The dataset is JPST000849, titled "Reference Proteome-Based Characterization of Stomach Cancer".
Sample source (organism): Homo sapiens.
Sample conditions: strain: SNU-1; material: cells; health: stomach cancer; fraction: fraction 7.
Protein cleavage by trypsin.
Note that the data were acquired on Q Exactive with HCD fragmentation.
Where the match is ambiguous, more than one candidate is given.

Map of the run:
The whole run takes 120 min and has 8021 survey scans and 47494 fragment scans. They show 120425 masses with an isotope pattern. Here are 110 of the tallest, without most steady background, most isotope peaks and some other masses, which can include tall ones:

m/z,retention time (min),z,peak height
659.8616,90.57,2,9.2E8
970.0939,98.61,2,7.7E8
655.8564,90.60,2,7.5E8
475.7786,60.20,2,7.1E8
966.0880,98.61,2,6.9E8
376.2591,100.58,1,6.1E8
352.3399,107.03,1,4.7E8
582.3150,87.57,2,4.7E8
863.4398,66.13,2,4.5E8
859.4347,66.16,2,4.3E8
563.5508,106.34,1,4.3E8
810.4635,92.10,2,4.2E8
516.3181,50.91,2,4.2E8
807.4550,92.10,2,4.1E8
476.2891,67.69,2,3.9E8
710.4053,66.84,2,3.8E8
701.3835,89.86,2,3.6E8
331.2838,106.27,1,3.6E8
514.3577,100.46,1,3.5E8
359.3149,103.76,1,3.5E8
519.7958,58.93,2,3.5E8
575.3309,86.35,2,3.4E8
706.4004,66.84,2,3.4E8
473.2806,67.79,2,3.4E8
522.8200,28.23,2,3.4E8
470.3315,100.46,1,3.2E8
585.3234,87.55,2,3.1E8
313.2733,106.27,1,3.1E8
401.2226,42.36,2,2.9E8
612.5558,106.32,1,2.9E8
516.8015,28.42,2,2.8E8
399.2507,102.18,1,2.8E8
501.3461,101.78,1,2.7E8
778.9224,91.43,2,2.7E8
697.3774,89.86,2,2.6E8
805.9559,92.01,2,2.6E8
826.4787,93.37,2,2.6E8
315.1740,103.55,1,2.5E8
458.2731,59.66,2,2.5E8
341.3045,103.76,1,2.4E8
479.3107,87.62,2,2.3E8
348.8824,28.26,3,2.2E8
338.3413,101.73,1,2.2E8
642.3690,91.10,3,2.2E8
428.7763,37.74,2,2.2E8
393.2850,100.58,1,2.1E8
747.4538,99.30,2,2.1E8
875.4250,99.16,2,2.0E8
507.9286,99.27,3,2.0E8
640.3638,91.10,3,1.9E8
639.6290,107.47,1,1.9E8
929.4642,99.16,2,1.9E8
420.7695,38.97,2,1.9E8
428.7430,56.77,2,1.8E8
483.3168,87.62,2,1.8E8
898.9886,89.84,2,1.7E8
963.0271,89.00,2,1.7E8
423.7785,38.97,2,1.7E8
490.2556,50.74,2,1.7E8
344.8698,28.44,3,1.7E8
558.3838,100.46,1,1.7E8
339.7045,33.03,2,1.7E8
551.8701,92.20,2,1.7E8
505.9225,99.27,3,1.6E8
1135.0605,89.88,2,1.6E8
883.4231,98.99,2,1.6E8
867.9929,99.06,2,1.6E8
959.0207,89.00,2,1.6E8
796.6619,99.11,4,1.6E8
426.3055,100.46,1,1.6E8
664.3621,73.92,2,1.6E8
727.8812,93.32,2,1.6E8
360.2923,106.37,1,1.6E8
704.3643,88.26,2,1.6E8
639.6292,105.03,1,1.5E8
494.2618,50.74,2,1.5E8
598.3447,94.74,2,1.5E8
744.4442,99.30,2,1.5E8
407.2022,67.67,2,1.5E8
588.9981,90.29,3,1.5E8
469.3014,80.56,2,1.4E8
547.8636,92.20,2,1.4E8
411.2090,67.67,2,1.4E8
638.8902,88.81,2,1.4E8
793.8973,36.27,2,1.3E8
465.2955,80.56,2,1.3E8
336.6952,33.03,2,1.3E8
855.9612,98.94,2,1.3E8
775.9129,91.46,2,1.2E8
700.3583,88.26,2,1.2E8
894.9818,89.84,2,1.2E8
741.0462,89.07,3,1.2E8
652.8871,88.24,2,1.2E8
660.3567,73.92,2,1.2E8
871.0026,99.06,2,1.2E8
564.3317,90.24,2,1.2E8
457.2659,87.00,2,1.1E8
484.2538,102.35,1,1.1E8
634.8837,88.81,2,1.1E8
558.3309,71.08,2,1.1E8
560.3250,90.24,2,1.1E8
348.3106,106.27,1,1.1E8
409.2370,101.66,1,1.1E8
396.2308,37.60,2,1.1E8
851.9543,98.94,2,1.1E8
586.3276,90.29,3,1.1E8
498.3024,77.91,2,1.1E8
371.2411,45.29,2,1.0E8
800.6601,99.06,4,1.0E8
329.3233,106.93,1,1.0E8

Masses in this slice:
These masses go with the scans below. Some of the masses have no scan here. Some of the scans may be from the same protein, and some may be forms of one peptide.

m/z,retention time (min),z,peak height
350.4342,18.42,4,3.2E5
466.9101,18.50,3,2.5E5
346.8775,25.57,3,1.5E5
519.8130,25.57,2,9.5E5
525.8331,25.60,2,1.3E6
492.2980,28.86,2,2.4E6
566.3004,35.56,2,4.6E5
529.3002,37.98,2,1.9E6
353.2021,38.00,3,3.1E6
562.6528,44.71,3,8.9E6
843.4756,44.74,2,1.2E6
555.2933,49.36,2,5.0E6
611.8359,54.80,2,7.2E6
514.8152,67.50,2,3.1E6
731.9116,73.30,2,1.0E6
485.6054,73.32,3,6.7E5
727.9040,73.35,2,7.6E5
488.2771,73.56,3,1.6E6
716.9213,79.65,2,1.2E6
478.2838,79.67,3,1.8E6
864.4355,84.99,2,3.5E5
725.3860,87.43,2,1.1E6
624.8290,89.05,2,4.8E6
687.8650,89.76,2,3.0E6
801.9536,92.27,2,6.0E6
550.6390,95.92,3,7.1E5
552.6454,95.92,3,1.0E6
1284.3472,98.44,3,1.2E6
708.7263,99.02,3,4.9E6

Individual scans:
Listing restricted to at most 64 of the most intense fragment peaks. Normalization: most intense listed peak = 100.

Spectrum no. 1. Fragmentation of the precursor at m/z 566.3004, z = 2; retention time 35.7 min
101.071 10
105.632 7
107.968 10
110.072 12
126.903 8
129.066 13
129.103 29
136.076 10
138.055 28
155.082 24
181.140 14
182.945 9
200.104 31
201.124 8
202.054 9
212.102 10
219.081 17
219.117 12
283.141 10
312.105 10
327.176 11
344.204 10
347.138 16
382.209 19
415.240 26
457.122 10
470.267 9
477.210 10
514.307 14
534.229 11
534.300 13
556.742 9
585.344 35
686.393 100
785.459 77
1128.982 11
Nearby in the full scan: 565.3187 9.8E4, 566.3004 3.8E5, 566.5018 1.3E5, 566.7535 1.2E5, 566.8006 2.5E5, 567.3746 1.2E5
Rank 1: GAAM[Oxidation]VTAVAYR[Label:13C(6)], 99%
Source protein: Hexokinase-1 (HK1, P19367) (or a close relative)
Peak identities: 181.140 [y1] | 344.204 [y2] | 415.240 [y3] | 514.307 [y4] | 585.344 [y5] | 686.393 [y6] | 785.459 [y7] | 129.066 [b2] | 200.104 [b3] | 347.138 [b4] | 327.176 [y2-NH3] | 283.141 [b4-CH4SO] | 382.209 [b5-CH4SO] | 101.071 [a2] | 534.300 [prec-CH4SO^2] | 201.124 [internal-VT] | 219.081 [internal-AM[Oxidation]] | 136.076 [imm(Y)]

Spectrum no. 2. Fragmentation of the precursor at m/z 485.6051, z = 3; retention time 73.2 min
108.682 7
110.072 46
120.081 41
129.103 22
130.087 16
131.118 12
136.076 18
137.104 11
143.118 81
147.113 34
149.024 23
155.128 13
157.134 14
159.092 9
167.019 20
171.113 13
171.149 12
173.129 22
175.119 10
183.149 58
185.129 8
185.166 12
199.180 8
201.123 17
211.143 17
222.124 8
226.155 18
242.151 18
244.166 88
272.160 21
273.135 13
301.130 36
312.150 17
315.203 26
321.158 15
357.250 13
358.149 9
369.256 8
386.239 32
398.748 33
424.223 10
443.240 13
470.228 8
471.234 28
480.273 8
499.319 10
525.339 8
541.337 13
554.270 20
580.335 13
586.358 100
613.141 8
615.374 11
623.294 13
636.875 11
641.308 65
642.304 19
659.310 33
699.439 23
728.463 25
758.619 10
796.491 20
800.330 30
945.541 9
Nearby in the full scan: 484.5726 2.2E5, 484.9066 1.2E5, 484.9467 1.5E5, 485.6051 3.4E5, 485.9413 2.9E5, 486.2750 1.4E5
Rank 1: HYGITSPISLAAPK, 99%
Source protein: Poly(A) polymerase alpha (PAPOLA, P51003)
Peak identities: 147.113 [y1] | 244.166 [y2] | 315.203 [y3] | 386.239 [y4] | 499.319 [y5] | 586.358 [y6] | 699.439 [y7] | 796.491 [y8] | 398.748 [y8^2] | 301.130 [b2] | 358.149 [b3] | 471.234 [b4] | 659.310 [b6] | 129.103 [y1-H2O] | 130.087 [y1-NH3] | 226.155 [y2-H2O] | 554.270 [b5-H2O] | 641.308 [b6-H2O] | 321.158 [b6-H2O^2] | 273.135 [a2] | 443.240 [a4] | 143.118 [internal-GI-CO] | 157.134 [internal-LA-CO] | 171.113 [internal-GI] | 173.129 [internal-IS-CO] | 183.149 [internal-PI-CO] | 185.129 [internal-LA] | 201.123 [internal-IS] | 211.143 [internal-PI] | 272.160 [internal-GIT] | 110.072 [imm(H)] | 136.076 [imm(Y)]

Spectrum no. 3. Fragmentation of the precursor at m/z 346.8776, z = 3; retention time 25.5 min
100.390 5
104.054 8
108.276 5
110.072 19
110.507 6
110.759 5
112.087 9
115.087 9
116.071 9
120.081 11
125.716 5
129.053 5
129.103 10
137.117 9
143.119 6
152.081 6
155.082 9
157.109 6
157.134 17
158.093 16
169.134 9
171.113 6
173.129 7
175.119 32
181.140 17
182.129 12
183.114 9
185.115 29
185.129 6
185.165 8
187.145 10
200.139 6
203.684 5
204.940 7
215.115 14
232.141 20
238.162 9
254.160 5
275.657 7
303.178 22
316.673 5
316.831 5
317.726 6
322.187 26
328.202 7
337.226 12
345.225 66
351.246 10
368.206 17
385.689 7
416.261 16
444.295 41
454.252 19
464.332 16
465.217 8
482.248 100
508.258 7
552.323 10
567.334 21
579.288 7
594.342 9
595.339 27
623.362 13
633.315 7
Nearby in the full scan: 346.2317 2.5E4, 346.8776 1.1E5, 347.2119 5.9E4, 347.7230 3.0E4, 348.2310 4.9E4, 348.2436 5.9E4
Rank 1: RPNNLVIGR, 99%
Source protein: Ribosome production factor 2 homolog (RPF2, Q9H7B2)
Peak identities: 175.119 [y1] | 232.141 [y2] | 345.225 [y3] | 444.295 [y4] | 254.160 [b2] | 368.206 [b3] | 482.248 [b4] | 595.339 [b5] | 157.109 [y1-H2O] | 158.093 [y1-NH3] | 215.115 [y2-NH3] | 328.202 [y3-NH3] | 465.217 [b4-NH3] | 454.252 [a4] | 567.334 [a5] | 143.119 [internal-IG-CO] | 171.113 [internal-IG] | 112.087 [imm(R-NH3)]

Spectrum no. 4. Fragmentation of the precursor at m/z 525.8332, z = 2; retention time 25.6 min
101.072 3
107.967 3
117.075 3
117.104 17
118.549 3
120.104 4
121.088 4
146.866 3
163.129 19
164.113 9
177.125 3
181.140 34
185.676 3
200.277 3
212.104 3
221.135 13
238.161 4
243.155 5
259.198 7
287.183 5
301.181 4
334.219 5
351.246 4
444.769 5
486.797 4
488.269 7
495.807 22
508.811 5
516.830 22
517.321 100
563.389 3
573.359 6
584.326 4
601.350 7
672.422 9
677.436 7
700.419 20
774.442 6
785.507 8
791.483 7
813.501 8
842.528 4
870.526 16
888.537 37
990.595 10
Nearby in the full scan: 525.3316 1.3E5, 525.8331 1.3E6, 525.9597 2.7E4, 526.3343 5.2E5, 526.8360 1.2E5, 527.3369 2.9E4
Rank 1: R[Label:13C(6)]PNNLVIGR[Label:13C(6)], 99%
Source protein: Ribosome production factor 2 homolog (RPF2, Q9H7B2)
Peak identities: 181.140 [y1] | 238.161 [y2] | 351.246 [y3] | 563.389 [y5] | 677.436 [y6] | 791.483 [y7] | 888.537 [y8] | 444.769 [y8^2] | 488.269 [b4] | 601.350 [b5] | 301.181 [b5^2] | 700.419 [b6] | 813.501 [b7] | 870.526 [b8] | 163.129 [y1-H2O] | 164.113 [y1-NH3] | 221.135 [y2-NH3] | 334.219 [y3-NH3] | 243.155 [b2-NH3] | 584.326 [b5-NH3] | 573.359 [a5] | 672.422 [a6] | 785.507 [a7] | 842.528 [a8] | 516.830 [prec-H2O^2] | 517.321 [prec-NH3^2] | 212.104 [internal-PN]

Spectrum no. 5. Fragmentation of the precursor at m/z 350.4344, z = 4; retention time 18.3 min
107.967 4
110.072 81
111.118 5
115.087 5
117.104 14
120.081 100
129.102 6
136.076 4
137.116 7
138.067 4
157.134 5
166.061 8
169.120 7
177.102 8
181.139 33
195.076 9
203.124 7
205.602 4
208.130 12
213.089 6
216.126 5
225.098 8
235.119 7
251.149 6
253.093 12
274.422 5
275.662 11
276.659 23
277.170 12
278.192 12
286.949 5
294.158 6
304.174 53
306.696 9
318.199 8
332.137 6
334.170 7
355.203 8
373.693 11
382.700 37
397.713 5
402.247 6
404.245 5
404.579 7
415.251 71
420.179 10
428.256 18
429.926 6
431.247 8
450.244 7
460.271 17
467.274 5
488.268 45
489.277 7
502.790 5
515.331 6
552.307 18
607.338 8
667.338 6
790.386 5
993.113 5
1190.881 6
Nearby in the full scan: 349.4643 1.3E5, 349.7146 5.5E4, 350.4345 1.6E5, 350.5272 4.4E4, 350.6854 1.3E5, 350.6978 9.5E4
Rank 1: GGR[Label:13C(6)]PGGFPDHPHR[Label:13C(6)], 99%
Source protein: Pirin (PIR, O00625)
Peak identities: 181.139 [y1] | 318.199 [y2] | 415.251 [y3] | 208.130 [y3^2] | 552.307 [y4] | 276.659 [y4^2] | 667.338 [y5] | 334.170 [y5^2] | 382.700 [y6^2] | 277.170 [b3] | 431.247 [b5] | 216.126 [b5^2] | 488.268 [b6] | 373.693 [y6-H2O^2] | 460.271 [a6] | 213.089 [internal-PD] | 225.098 [internal-DH-CO] | 235.119 [internal-HP] | 253.093 [internal-DH] | 110.072 [imm(H)] | 120.081 [imm(F)]

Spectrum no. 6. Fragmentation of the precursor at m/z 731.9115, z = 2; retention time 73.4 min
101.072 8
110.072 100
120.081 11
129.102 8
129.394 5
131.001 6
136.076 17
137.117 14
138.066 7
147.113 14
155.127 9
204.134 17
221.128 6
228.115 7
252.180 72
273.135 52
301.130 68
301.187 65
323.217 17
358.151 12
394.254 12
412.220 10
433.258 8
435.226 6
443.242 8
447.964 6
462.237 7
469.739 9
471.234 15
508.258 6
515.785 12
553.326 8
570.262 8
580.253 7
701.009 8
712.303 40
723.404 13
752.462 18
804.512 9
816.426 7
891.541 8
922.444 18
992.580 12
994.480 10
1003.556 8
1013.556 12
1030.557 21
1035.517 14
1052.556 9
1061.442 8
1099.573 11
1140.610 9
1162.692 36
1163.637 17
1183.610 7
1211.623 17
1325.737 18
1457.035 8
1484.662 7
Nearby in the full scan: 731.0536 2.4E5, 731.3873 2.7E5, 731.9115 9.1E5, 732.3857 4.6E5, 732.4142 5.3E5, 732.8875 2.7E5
Compared with scan 2, the neutral mass is about 8.01 Da heavier. Recurring here: that scan's b2, b3 and b4. Moved by the same mass: scan 2's y1 to 155.127, y2 to 252.180, y3 to 323.217, y4 to 394.254, y8 to 804.512.
Rank 1: HYGITSPISLAAPK[Label:13C(6)15N(2)], 99%
Source protein: Poly(A) polymerase alpha (PAPOLA, P51003)
Peak identities: 155.127 [y1] | 252.180 [y2] | 323.217 [y3] | 394.254 [y4] | 804.512 [y8] | 891.541 [y9] | 992.580 [y10] | 1162.692 [y12] | 301.130 [b2] | 358.151 [b3] | 471.234 [b4] | 435.226 [b8^2] | 1140.610 [b11] | 137.117 [y1-H2O] | 469.739 [b9-H2O^2] | 273.135 [a2] | 443.242 [a4] | 723.404 [prec-NH3^2] | 110.072 [imm(H)] | 136.076 [imm(Y)]

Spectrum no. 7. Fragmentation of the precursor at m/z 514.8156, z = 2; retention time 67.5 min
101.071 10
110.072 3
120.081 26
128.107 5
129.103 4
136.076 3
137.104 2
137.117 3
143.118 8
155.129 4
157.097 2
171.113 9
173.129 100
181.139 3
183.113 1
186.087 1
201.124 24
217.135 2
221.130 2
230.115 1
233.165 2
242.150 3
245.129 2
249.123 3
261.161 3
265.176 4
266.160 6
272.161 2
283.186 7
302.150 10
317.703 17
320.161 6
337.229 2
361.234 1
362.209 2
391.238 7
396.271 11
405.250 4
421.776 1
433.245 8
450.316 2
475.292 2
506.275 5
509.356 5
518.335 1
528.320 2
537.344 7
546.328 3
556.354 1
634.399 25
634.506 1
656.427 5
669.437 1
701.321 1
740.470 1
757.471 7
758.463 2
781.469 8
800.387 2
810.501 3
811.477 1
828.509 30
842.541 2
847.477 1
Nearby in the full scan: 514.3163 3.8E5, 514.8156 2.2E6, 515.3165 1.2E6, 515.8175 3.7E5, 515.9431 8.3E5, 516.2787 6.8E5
Rank 1: TVATFILQK[Label:13C(6)15N(2)], 99%
Source protein: CCR4-NOT transcription complex subunit 9 (CNOT9, Q92600)
Peak identities: 155.129 [y1] | 283.186 [y2] | 396.271 [y3] | 509.356 [y4] | 656.427 [y5] | 757.471 [y6] | 828.509 [y7] | 201.124 [b2] | 272.161 [b3] | 137.117 [y1-H2O] | 265.176 [y2-H2O] | 266.160 [y2-NH3] | 810.501 [y7-H2O] | 811.477 [y7-NH3] | 183.113 [b2-H2O] | 173.129 [a2] | 143.118 [internal-VA-CO] | 171.113 [internal-VA] | 221.130 [internal-TF-CO] | 233.165 [internal-FI-CO] | 242.150 [internal-LQ] | 249.123 [internal-TF] | 261.161 [internal-FI] | 302.150 [internal-ATF-H2O] | 320.161 [internal-ATF] | 362.209 [internal-TFI] | 433.245 [internal-ATFI] | 475.292 [internal-TFIL] | 101.071 [imm(Q)] | 120.081 [imm(F)]

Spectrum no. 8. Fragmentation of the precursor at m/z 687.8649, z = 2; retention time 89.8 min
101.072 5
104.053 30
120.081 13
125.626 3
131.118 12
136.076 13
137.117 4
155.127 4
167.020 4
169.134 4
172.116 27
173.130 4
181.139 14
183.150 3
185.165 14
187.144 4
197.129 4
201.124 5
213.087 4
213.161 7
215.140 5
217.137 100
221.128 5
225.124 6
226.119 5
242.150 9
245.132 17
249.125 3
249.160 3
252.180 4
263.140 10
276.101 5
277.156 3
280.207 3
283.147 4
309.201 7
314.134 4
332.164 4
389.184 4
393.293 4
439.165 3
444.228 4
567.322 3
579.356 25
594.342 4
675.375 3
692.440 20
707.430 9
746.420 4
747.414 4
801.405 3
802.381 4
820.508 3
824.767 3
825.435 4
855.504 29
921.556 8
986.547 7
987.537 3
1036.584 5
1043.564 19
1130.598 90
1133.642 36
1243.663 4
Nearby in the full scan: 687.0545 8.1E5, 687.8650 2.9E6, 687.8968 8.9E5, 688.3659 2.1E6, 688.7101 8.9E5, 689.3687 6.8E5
Rank 1: MISGMYLGEIVR[Label:13C(6)], 99%
Source protein: Hexokinase-1 (HK1, P19367) (or a close relative)
Peak identities: 181.139 [y1] | 280.207 [y2] | 393.293 [y3] | 579.356 [y5] | 692.440 [y6] | 855.504 [y7] | 986.547 [y8] | 1043.564 [y9] | 1130.598 [y10] | 245.132 [b2] | 332.164 [b3] | 389.184 [b4] | 217.137 [a2] | 173.130 [internal-IS-CO] | 185.165 [internal-IV-CO] | 201.124 [internal-IS] | 213.161 [internal-IV] | 249.160 [internal-YL-CO] | 276.101 [internal-SGM] | 277.156 [internal-YL] | 439.165 [internal-SGMY] | 104.053 [imm(M)] | 136.076 [imm(Y)]

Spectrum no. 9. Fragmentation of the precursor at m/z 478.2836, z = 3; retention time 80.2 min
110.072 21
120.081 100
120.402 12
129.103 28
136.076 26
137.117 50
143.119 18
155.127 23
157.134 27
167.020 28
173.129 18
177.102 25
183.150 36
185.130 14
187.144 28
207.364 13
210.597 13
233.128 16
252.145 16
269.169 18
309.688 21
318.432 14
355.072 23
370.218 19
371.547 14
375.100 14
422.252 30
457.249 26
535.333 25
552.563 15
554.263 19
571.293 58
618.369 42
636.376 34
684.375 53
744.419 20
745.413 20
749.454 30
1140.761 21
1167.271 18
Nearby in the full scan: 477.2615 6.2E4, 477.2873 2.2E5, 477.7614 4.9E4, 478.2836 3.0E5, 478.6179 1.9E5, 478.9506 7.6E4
Rank 1: K[Label:13C(6)15N(2)]GDILTLLNSTNK[Label:13C(6)15N(2)], 99%
Source protein: Spectrin alpha chain, non-erythrocytic 1 (SPTAN1, Q13813)
Peak identities: 155.127 [y1] | 269.169 [y2] | 370.218 [y3] | 457.249 [y4] | 571.293 [y5] | 684.375 [y6] | 422.252 [b4] | 535.333 [b5] | 636.376 [b6] | 749.454 [b7] | 137.117 [y1-H2O] | 252.145 [y2-NH3] | 177.102 [y3-NH3^2] | 554.263 [y5-NH3] | 618.369 [b6-H2O] | 309.688 [b6-H2O^2]

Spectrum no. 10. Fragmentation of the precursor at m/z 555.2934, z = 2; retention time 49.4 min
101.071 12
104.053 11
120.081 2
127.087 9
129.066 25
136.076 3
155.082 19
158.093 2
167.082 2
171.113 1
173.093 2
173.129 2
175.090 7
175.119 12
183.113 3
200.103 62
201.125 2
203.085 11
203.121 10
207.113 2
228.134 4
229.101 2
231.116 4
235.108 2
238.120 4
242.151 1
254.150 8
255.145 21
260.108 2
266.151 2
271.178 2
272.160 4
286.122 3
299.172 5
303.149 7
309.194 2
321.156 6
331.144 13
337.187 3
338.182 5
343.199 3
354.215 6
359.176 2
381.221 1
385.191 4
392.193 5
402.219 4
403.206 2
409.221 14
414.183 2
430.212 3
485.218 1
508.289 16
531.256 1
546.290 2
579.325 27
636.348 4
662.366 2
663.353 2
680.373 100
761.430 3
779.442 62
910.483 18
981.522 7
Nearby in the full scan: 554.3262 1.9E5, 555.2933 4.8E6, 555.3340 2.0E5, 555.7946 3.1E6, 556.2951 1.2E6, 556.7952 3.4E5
Rank 1: GAAMVTAVAYR, 99%
Source protein: Hexokinase-1 (HK1, P19367) (or a close relative)
Peak identities: 175.119 [y1] | 338.182 [y2] | 409.221 [y3] | 508.289 [y4] | 579.325 [y5] | 680.373 [y6] | 779.442 [y7] | 910.483 [y8] | 981.522 [y9] | 129.066 [b2] | 200.103 [b3] | 331.144 [b4] | 430.212 [b5] | 531.256 [b6] | 158.093 [y1-NH3] | 321.156 [y2-NH3] | 392.193 [y3-NH3] | 662.366 [y6-H2O] | 663.353 [y6-NH3] | 761.430 [y7-H2O] | 381.221 [y7-H2O^2] | 101.071 [a2] | 303.149 [a4] | 402.219 [a5] | 546.290 [prec-H2O^2] | 155.082 [internal-TA-H2O] | 171.113 [internal-AV] | 173.093 [internal-TA] | 173.129 [internal-VT-CO] | 175.090 [internal-AM-CO] | 183.113 [internal-VT-H2O] | 201.125 [internal-VT] | 203.085 [internal-AM] | 203.121 [internal-MV-CO] | 207.113 [internal-AY-CO] | 231.116 [internal-MV] | 235.108 [internal-AY] | 242.151 [internal-AVA] | 254.150 [internal-VTA-H2O] | 272.160 [internal-VTA] | 343.199 [internal-TAVA] | 104.053 [imm(M)] | 136.076 [imm(Y)]

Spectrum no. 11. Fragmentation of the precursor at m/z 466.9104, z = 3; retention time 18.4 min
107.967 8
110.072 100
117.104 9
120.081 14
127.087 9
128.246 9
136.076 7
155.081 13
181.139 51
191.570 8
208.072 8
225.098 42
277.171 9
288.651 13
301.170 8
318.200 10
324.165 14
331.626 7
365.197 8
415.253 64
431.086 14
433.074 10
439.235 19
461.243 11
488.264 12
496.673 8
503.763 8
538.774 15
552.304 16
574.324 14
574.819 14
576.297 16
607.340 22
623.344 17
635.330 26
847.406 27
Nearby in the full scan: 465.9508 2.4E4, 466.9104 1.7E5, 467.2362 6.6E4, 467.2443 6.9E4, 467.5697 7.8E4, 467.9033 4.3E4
Same neutral mass as scan 5, at another charge and at about the same time. Recurring here: scan 5's b3, b6, y1, y2, y3 and y4.
Rank 1: GGR[Label:13C(6)]PGGFPDHPHR[Label:13C(6)], 99%
Source protein: Pirin (PIR, O00625)
Peak identities: 181.139 [y1] | 318.200 [y2] | 415.253 [y3] | 552.304 [y4] | 277.171 [b3] | 488.264 [b6] | 635.330 [b7] | 847.406 [b9] | 301.170 [y2-NH3] | 607.340 [a7] | 461.243 [prec-NH3^3] | 127.087 [internal-PG-CO] | 155.081 [internal-PG] | 110.072 [imm(H)] | 120.081 [imm(F)]

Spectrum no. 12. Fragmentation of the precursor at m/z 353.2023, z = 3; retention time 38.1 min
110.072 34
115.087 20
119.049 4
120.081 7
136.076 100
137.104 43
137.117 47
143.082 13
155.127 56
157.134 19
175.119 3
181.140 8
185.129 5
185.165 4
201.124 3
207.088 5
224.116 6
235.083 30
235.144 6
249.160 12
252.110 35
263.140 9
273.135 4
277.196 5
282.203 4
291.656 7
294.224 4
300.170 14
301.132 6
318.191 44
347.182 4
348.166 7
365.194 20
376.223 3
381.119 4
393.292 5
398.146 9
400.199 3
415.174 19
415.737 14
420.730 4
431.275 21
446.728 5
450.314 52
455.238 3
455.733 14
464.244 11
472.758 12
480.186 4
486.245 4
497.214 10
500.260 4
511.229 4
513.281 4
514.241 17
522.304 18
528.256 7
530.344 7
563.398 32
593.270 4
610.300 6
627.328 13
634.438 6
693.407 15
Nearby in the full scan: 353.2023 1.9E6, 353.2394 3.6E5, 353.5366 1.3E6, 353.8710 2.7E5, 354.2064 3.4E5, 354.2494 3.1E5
Rank 1: LNHYVLYK[Label:13C(6)15N(2)], 99%
Source protein: 26S proteasome non-ATPase regulatory subunit 3 (PSMD3, O43242)
Peak identities: 155.127 [y1] | 318.191 [y2] | 431.275 [y3] | 530.344 [y4] | 693.407 [y5] | 415.737 [y6^2] | 472.758 [y7^2] | 365.194 [b3] | 528.256 [b4] | 627.328 [b5] | 137.117 [y1-H2O] | 464.244 [y7-NH3^2] | 347.182 [b3-H2O] | 348.166 [b3-NH3] | 511.229 [b4-NH3] | 610.300 [b5-NH3] | 500.260 [a4] | 224.116 [internal-NH-CO] | 235.144 [internal-YV-CO] | 252.110 [internal-NH] | 263.140 [internal-YV] | 273.135 [internal-HY-CO] | 301.132 [internal-HY] | 376.223 [internal-YVL] | 400.199 [internal-HYV] | 415.174 [internal-NHY] | 513.281 [internal-HYVL] | 514.241 [internal-NHYV] | 110.072 [imm(H)] | 136.076 [imm(Y)]

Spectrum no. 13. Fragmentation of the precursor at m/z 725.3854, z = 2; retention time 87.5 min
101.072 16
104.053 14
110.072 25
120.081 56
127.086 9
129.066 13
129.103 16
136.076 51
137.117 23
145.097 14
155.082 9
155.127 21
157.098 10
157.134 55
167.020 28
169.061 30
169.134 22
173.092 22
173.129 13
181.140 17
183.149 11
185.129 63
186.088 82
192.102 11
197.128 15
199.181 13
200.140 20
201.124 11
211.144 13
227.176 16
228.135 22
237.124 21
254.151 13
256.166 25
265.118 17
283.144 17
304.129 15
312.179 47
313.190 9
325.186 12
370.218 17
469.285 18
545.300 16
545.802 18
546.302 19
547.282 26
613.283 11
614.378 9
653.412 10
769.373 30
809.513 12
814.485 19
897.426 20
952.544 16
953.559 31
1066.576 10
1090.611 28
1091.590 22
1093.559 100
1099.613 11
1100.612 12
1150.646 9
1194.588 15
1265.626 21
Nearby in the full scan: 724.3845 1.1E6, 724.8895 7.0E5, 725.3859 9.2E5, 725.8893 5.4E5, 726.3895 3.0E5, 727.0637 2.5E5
Rank 1: AIATPVQGVWDMR[Label:13C(6)], 99%
Source protein: Protein argonaute-2 (AGO2, Q9UKV8)
Peak identities: 181.140 [y1] | 312.179 [y2] | 613.283 [y4] | 769.373 [y6] | 897.426 [y7] | 1093.559 [y9] | 547.282 [y9^2] | 1194.588 [y10] | 1265.626 [y11] | 185.129 [b2] | 256.166 [b3] | 157.134 [a2] | 325.186 [internal-PVQ] | 101.072 [imm(Q)] | 104.053 [imm(M)]

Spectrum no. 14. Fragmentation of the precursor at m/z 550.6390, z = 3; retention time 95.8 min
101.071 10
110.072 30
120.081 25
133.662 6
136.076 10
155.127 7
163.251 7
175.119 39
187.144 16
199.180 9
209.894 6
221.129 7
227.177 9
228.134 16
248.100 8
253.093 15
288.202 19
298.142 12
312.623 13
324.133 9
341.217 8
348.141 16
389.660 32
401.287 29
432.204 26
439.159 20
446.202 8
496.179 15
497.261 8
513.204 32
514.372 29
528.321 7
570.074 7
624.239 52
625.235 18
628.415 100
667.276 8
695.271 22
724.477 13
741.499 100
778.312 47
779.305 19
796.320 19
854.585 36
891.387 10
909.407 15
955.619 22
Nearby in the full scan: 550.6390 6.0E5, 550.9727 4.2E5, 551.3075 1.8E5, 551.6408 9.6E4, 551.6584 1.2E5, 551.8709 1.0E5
Rank 1: HDADGQATLLNLLLR, 99%
Source protein: 26S proteasome non-ATPase regulatory subunit 3 (PSMD3, O43242)
Peak identities: 175.119 [y1] | 288.202 [y2] | 401.287 [y3] | 514.372 [y4] | 628.415 [y5] | 741.499 [y6] | 854.585 [y7] | 253.093 [b2] | 324.133 [b3] | 439.159 [b4] | 496.179 [b5] | 624.239 [b6] | 312.623 [b6^2] | 695.271 [b7] | 348.141 [b7^2] | 796.320 [b8] | 909.407 [b9] | 724.477 [y6-NH3] | 778.312 [b8-H2O] | 389.660 [b8-H2O^2] | 446.202 [b9-H2O^2] | 667.276 [a7] | 199.180 [internal-LL-CO] | 227.177 [internal-LL] | 228.134 [internal-LN] | 341.217 [internal-LLN] | 101.071 [imm(Q)] | 110.072 [imm(H)]

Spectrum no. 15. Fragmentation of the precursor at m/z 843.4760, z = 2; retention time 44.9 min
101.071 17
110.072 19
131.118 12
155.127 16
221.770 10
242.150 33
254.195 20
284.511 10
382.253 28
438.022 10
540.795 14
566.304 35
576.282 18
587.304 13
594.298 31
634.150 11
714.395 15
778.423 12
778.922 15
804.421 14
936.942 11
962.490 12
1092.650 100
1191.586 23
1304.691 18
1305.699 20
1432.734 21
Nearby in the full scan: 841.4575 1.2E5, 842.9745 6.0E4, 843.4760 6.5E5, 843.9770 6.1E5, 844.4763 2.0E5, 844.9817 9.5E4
Rank 1: LQQSHPLSATQIQVK[Label:13C(6)15N(2)], 99%
Source protein: Spectrin alpha chain, non-erythrocytic 1 (SPTAN1, Q13813)
Peak identities: 155.127 [y1] | 254.195 [y2] | 382.253 [y3] | 1092.650 [y10] | 242.150 [b2] | 594.298 [b5] | 962.490 [b9] | 1304.691 [b12] | 1432.734 [b13] | 714.395 [y13-NH3^2] | 778.423 [y14-NH3^2] | 576.282 [b5-H2O] | 587.304 [b11-H2O^2] | 566.304 [a5] | 101.071 [imm(Q)] | 110.072 [imm(H)] | 778.922 [y14-NH3^2 M+1] | 1305.699 [b12 M+1]

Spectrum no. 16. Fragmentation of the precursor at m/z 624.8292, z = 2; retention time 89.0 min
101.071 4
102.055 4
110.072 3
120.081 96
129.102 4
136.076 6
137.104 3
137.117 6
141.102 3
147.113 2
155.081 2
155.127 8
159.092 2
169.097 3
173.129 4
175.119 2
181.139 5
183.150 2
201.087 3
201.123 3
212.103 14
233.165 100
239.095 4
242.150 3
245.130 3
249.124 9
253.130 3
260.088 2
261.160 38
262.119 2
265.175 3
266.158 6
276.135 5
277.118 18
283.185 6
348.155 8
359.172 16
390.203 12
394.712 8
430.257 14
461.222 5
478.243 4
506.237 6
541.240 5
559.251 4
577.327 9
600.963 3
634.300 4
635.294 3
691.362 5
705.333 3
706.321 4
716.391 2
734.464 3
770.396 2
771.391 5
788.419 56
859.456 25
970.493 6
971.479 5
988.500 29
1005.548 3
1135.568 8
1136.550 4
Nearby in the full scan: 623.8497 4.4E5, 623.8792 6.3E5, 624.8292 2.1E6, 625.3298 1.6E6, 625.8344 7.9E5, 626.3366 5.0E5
Rank 1: LFEAPNFFQK[Label:13C(6)15N(2)], 99%
Source protein: Poly(A) polymerase alpha (PAPOLA, P51003)
Peak identities: 155.127 [y1] | 283.185 [y2] | 430.257 [y3] | 577.327 [y4] | 691.362 [y5] | 788.419 [y6] | 394.712 [y6^2] | 859.456 [y7] | 988.500 [y8] | 1135.568 [y9] | 261.160 [b2] | 390.203 [b3] | 137.117 [y1-H2O] | 265.175 [y2-H2O] | 266.158 [y2-NH3] | 771.391 [y6-NH3] | 970.493 [y8-H2O] | 971.479 [y8-NH3] | 233.165 [a2] | 141.102 [internal-AP-CO] | 169.097 [internal-AP] | 201.087 [internal-EA] | 212.103 [internal-PN] | 249.124 [internal-FE-CO] | 262.119 [internal-NF] | 276.135 [internal-FQ] | 277.118 [internal-FE] | 348.155 [internal-FEA] | 359.172 [internal-PNF] | 506.237 [internal-PNFF] | 634.300 [internal-PNFFQ] | 101.071 [imm(Q)] | 102.055 [imm(E)] | 120.081 [imm(F)]

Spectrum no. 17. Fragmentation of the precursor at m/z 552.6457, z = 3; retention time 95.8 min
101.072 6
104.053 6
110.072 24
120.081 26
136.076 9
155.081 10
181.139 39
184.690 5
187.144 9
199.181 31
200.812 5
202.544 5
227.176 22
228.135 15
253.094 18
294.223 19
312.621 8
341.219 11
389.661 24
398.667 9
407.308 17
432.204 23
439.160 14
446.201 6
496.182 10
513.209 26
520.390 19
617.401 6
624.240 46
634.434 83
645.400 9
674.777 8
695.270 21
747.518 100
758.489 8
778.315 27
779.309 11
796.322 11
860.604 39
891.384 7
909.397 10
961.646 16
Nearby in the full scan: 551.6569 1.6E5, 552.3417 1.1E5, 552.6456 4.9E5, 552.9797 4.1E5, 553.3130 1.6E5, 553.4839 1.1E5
Compared with scan 14, this peptide measures about 6.02 Da heavier. Recurring here: scan 14's b2, b4, b5, b6, b6^2, b7, b8 and b9. Moved by the same mass: that scan's y1 to 181.139, y2 to 294.223, y3 to 407.308, y4 to 520.390, y5 to 634.434.
Rank 1: HDADGQATLLNLLLR[Label:13C(6)], 99%
Source protein: 26S proteasome non-ATPase regulatory subunit 3 (PSMD3, O43242)
Peak identities: 181.139 [y1] | 294.223 [y2] | 407.308 [y3] | 520.390 [y4] | 634.434 [y5] | 747.518 [y6] | 860.604 [y7] | 961.646 [y8] | 253.094 [b2] | 439.160 [b4] | 496.182 [b5] | 624.240 [b6] | 312.621 [b6^2] | 695.270 [b7] | 796.322 [b8] | 398.667 [b8^2] | 909.397 [b9] | 617.401 [y5-NH3] | 778.315 [b8-H2O] | 779.309 [b8-NH3] | 389.661 [b8-H2O^2] | 891.384 [b9-H2O] | 446.201 [b9-H2O^2] | 199.181 [internal-LL-CO] | 227.176 [internal-LL] | 228.135 [internal-LN] | 341.219 [internal-LLN] | 101.072 [imm(Q)] | 110.072 [imm(H)]

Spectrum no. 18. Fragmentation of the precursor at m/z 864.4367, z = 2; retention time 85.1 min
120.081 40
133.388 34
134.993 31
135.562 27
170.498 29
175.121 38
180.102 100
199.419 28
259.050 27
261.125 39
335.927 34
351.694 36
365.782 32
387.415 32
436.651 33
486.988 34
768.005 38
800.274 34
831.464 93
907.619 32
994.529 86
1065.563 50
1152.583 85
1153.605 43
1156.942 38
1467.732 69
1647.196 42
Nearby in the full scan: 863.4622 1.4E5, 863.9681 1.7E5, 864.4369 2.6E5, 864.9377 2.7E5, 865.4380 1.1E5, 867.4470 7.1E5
Rank 1: LM[Oxidation]SDLSAYGSSIQALR, 90%
Source protein: Spectrin alpha chain, non-erythrocytic 1 (SPTAN1, Q13813)
Peak identities: 175.121 [y1] | 831.464 [y8] | 994.529 [y9] | 1065.563 [y10] | 1152.583 [y11] | 1467.732 [y14] | 261.125 [b2]

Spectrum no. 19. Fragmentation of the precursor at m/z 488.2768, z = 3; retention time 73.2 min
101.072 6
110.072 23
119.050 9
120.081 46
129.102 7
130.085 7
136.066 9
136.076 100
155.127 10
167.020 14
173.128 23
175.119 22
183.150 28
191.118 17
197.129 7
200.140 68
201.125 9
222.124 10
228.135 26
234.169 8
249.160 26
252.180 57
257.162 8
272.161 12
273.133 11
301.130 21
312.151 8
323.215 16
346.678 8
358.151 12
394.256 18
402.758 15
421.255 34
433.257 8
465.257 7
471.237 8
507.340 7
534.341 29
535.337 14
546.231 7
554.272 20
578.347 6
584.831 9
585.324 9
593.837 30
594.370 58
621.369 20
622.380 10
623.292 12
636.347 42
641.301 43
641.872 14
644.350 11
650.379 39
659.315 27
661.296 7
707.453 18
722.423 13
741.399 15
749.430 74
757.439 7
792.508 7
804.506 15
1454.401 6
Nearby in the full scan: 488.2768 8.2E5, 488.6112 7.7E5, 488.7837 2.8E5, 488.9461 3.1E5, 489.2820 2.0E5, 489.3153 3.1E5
The same neutral mass as scan 6, in a different charge state and at about the same time. Shared peaks include scan 6's b2, b3, b4, y1, y2, y3, y4 and y8.
Rank 1: HYGITSPISLAAPK[Label:13C(6)15N(2)], 99%
Source protein: Poly(A) polymerase alpha (PAPOLA, P51003)
Peak identities: 155.127 [y1] | 252.180 [y2] | 323.215 [y3] | 394.256 [y4] | 507.340 [y5] | 594.370 [y6] | 707.453 [y7] | 804.506 [y8] | 402.758 [y8^2] | 301.130 [b2] | 358.151 [b3] | 471.237 [b4] | 659.315 [b6] | 234.169 [y2-H2O] | 554.272 [b5-H2O] | 641.301 [b6-H2O] | 273.133 [a2] | 272.161 [internal-GIT] | 110.072 [imm(H)] | 136.076 [imm(Y)]

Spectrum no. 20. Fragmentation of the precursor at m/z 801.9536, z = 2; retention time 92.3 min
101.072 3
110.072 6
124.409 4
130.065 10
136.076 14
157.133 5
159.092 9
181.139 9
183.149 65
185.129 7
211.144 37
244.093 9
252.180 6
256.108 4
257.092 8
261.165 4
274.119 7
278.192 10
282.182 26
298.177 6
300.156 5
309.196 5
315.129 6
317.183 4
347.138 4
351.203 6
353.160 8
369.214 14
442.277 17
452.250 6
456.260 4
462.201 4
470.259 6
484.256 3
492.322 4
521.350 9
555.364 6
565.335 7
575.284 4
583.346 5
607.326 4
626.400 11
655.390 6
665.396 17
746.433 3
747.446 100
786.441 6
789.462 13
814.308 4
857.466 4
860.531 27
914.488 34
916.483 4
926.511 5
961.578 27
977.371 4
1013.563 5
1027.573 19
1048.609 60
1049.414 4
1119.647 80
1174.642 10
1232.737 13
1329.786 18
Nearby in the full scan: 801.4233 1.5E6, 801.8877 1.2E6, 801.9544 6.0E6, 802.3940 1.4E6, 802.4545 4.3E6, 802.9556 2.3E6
Rank 1: WSPIASTLPELVQR[Label:13C(6)], 99%
Source protein: Dynactin subunit 2 (DCTN2, Q13561)
Peak identities: 181.139 [y1] | 309.196 [y2] | 521.350 [y4] | 747.446 [y6] | 860.531 [y7] | 961.578 [y8] | 1048.609 [y9] | 1119.647 [y10] | 1232.737 [y11] | 1329.786 [y12] | 665.396 [y12^2] | 274.119 [b2] | 484.256 [b4] | 256.108 [b2-H2O] | 353.160 [b3-H2O] | 456.260 [a4] | 157.133 [internal-IA-CO] | 183.149 [internal-PI-CO] | 185.129 [internal-IA] | 211.144 [internal-PI] | 282.182 [internal-PIA] | 298.177 [internal-SPI] | 369.214 [internal-SPIA] | 470.259 [internal-ELVQ] | 583.346 [internal-PIASTL] | 101.072 [imm(Q)] | 159.092 [imm(W)]

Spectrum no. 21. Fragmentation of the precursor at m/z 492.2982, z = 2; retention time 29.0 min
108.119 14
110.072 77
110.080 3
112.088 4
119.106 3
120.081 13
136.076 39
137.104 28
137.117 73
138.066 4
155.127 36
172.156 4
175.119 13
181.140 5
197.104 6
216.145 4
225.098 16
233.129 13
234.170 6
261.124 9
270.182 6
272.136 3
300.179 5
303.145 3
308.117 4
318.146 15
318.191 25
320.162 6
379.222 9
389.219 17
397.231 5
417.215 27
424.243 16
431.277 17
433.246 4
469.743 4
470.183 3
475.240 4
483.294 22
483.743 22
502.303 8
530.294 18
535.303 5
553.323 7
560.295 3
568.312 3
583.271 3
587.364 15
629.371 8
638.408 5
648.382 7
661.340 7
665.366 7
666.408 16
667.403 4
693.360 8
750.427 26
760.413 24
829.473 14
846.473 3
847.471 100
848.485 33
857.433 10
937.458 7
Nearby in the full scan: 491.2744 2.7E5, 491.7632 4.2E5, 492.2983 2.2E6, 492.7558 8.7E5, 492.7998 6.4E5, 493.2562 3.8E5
Rank 1: K[Label:13C(6)15N(2)]PYGVLYK[Label:13C(6)15N(2)], 99%
Source protein: Ribosome production factor 2 homolog (RPF2, Q9H7B2)
Peak identities: 155.127 [y1] | 318.191 [y2] | 431.277 [y3] | 587.364 [y5] | 750.427 [y6] | 847.471 [y7] | 424.243 [y7^2] | 234.170 [b2] | 397.231 [b3] | 553.323 [b5] | 666.408 [b6] | 829.473 [b7] | 137.117 [y1-H2O] | 300.179 [y2-H2O] | 379.222 [b3-H2O] | 638.408 [a6] | 483.294 [prec-H2O^2] | 270.182 [internal-GVL] | 318.146 [internal-PYG] | 320.162 [internal-YGV] | 417.215 [internal-PYGV] | 433.246 [internal-YGVL] | 530.294 [internal-PYGVL] | 693.360 [internal-PYGVLY] | 136.076 [imm(Y)]

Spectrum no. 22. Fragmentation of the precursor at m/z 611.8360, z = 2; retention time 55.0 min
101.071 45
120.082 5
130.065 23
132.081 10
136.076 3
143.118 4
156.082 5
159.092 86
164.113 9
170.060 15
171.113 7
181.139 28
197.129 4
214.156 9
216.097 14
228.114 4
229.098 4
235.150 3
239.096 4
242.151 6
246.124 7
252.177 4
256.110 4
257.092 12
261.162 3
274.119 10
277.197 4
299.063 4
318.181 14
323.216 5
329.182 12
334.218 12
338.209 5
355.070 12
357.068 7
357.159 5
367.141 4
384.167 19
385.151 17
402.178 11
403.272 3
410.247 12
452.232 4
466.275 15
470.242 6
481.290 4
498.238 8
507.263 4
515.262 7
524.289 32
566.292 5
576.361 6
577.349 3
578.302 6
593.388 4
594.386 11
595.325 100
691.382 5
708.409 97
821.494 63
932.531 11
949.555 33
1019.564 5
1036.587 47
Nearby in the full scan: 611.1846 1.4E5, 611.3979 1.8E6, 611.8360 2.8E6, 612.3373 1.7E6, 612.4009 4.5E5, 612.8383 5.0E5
Rank 1: WSQLLANSAAR[Label:13C(6)], 99%
Source protein: Spectrin alpha chain, non-erythrocytic 1 (SPTAN1, Q13813)
Peak identities: 181.139 [y1] | 252.177 [y2] | 323.216 [y3] | 410.247 [y4] | 524.289 [y5] | 595.325 [y6] | 708.409 [y7] | 821.494 [y8] | 949.555 [y9] | 1036.587 [y10] | 274.119 [b2] | 402.178 [b3] | 515.262 [b4] | 164.113 [y1-NH3] | 235.150 [y2-NH3] | 507.263 [y5-NH3] | 578.302 [y6-NH3] | 691.382 [y7-NH3] | 932.531 [y9-NH3] | 466.275 [y9-H2O^2] | 1019.564 [y10-NH3] | 256.110 [b2-H2O] | 384.167 [b3-H2O] | 385.151 [b3-NH3] | 498.238 [b4-NH3] | 246.124 [a2] | 214.156 [internal-QL-CO] | 216.097 [internal-SQ] | 242.151 [internal-QL] | 329.182 [internal-SQL] | 101.071 [imm(Q)] | 159.092 [imm(W)]

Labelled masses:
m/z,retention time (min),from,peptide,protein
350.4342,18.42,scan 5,GGR[Label:13C(6)]PGGFPDHPHR[Label:13C(6)],PIR
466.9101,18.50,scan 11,GGR[Label:13C(6)]PGGFPDHPHR[Label:13C(6)],PIR
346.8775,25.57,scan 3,RPNNLVIGR,RPF2
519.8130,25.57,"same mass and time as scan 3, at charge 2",RPNNLVIGR,RPF2
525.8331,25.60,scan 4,R[Label:13C(6)]PNNLVIGR[Label:13C(6)],RPF2
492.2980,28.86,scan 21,K[Label:13C(6)15N(2)]PYGVLYK[Label:13C(6)15N(2)],RPF2
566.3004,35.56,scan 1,GAAM[Oxidation]VTAVAYR[Label:13C(6)],HK1 (or a close relative)
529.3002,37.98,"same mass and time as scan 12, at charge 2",LNHYVLYK[Label:13C(6)15N(2)],PSMD3
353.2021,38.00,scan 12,LNHYVLYK[Label:13C(6)15N(2)],PSMD3
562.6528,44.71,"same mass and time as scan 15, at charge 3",LQQSHPLSATQIQVK[Label:13C(6)15N(2)],SPTAN1
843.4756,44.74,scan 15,LQQSHPLSATQIQVK[Label:13C(6)15N(2)],SPTAN1
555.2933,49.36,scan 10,GAAMVTAVAYR,HK1 (or a close relative)
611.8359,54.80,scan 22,WSQLLANSAAR[Label:13C(6)],SPTAN1
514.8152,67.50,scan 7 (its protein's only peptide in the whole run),TVATFILQK[Label:13C(6)15N(2)],CNOT9 (rests on one peptide)
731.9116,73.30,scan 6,HYGITSPISLAAPK[Label:13C(6)15N(2)],PAPOLA
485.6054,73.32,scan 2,HYGITSPISLAAPK,PAPOLA
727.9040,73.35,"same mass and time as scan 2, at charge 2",HYGITSPISLAAPK,PAPOLA
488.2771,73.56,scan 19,HYGITSPISLAAPK[Label:13C(6)15N(2)],PAPOLA
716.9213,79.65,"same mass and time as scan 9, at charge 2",K[Label:13C(6)15N(2)]GDILTLLNSTNK[Label:13C(6)15N(2)],SPTAN1
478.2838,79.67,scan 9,K[Label:13C(6)15N(2)]GDILTLLNSTNK[Label:13C(6)15N(2)],SPTAN1
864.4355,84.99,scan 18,LM[Oxidation]SDLSAYGSSIQALR,SPTAN1
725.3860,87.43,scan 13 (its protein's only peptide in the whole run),AIATPVQGVWDMR[Label:13C(6)],AGO2 (rests on one peptide)
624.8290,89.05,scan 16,LFEAPNFFQK[Label:13C(6)15N(2)],PAPOLA
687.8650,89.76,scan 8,MISGMYLGEIVR[Label:13C(6)],HK1 (or a close relative)
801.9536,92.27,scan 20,WSPIASTLPELVQR[Label:13C(6)],DCTN2
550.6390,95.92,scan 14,HDADGQATLLNLLLR,PSMD3
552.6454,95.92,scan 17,HDADGQATLLNLLLR[Label:13C(6)],PSMD3
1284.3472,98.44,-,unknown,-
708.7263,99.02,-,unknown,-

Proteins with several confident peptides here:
- Scans 1, 8 and 10: 2 peptides of Hexokinase-1 (HK1, P19367). These scans cover residues 452-462 and 744-755 of its 917 residues. Each could also come from a close relative.
- Scans 2, 6, 16 and 19: 2 peptides of Poly(A) polymerase alpha (PAPOLA, P51003). These scans cover residues 19-32 and 361-370 of its 745 residues.
- Scans 3, 4 and 21: 2 peptides of Ribosome production factor 2 homolog (RPF2, Q9H7B2). These scans cover residues 57-64 and 99-107 of its 306 residues.
- Scans 9, 15, 18 and 22: 4 peptides of Spectrin alpha chain, non-erythrocytic 1 (SPTAN1, Q13813). These scans cover residues 321-335, 935-950, 990-1002 and 2065-2075 of its 2472 residues.
- Scans 12, 14 and 17: 2 peptides of 26S proteasome non-ATPase regulatory subunit 3 (PSMD3, O43242). These scans cover residues 108-115 and 242-256 of its 534 residues.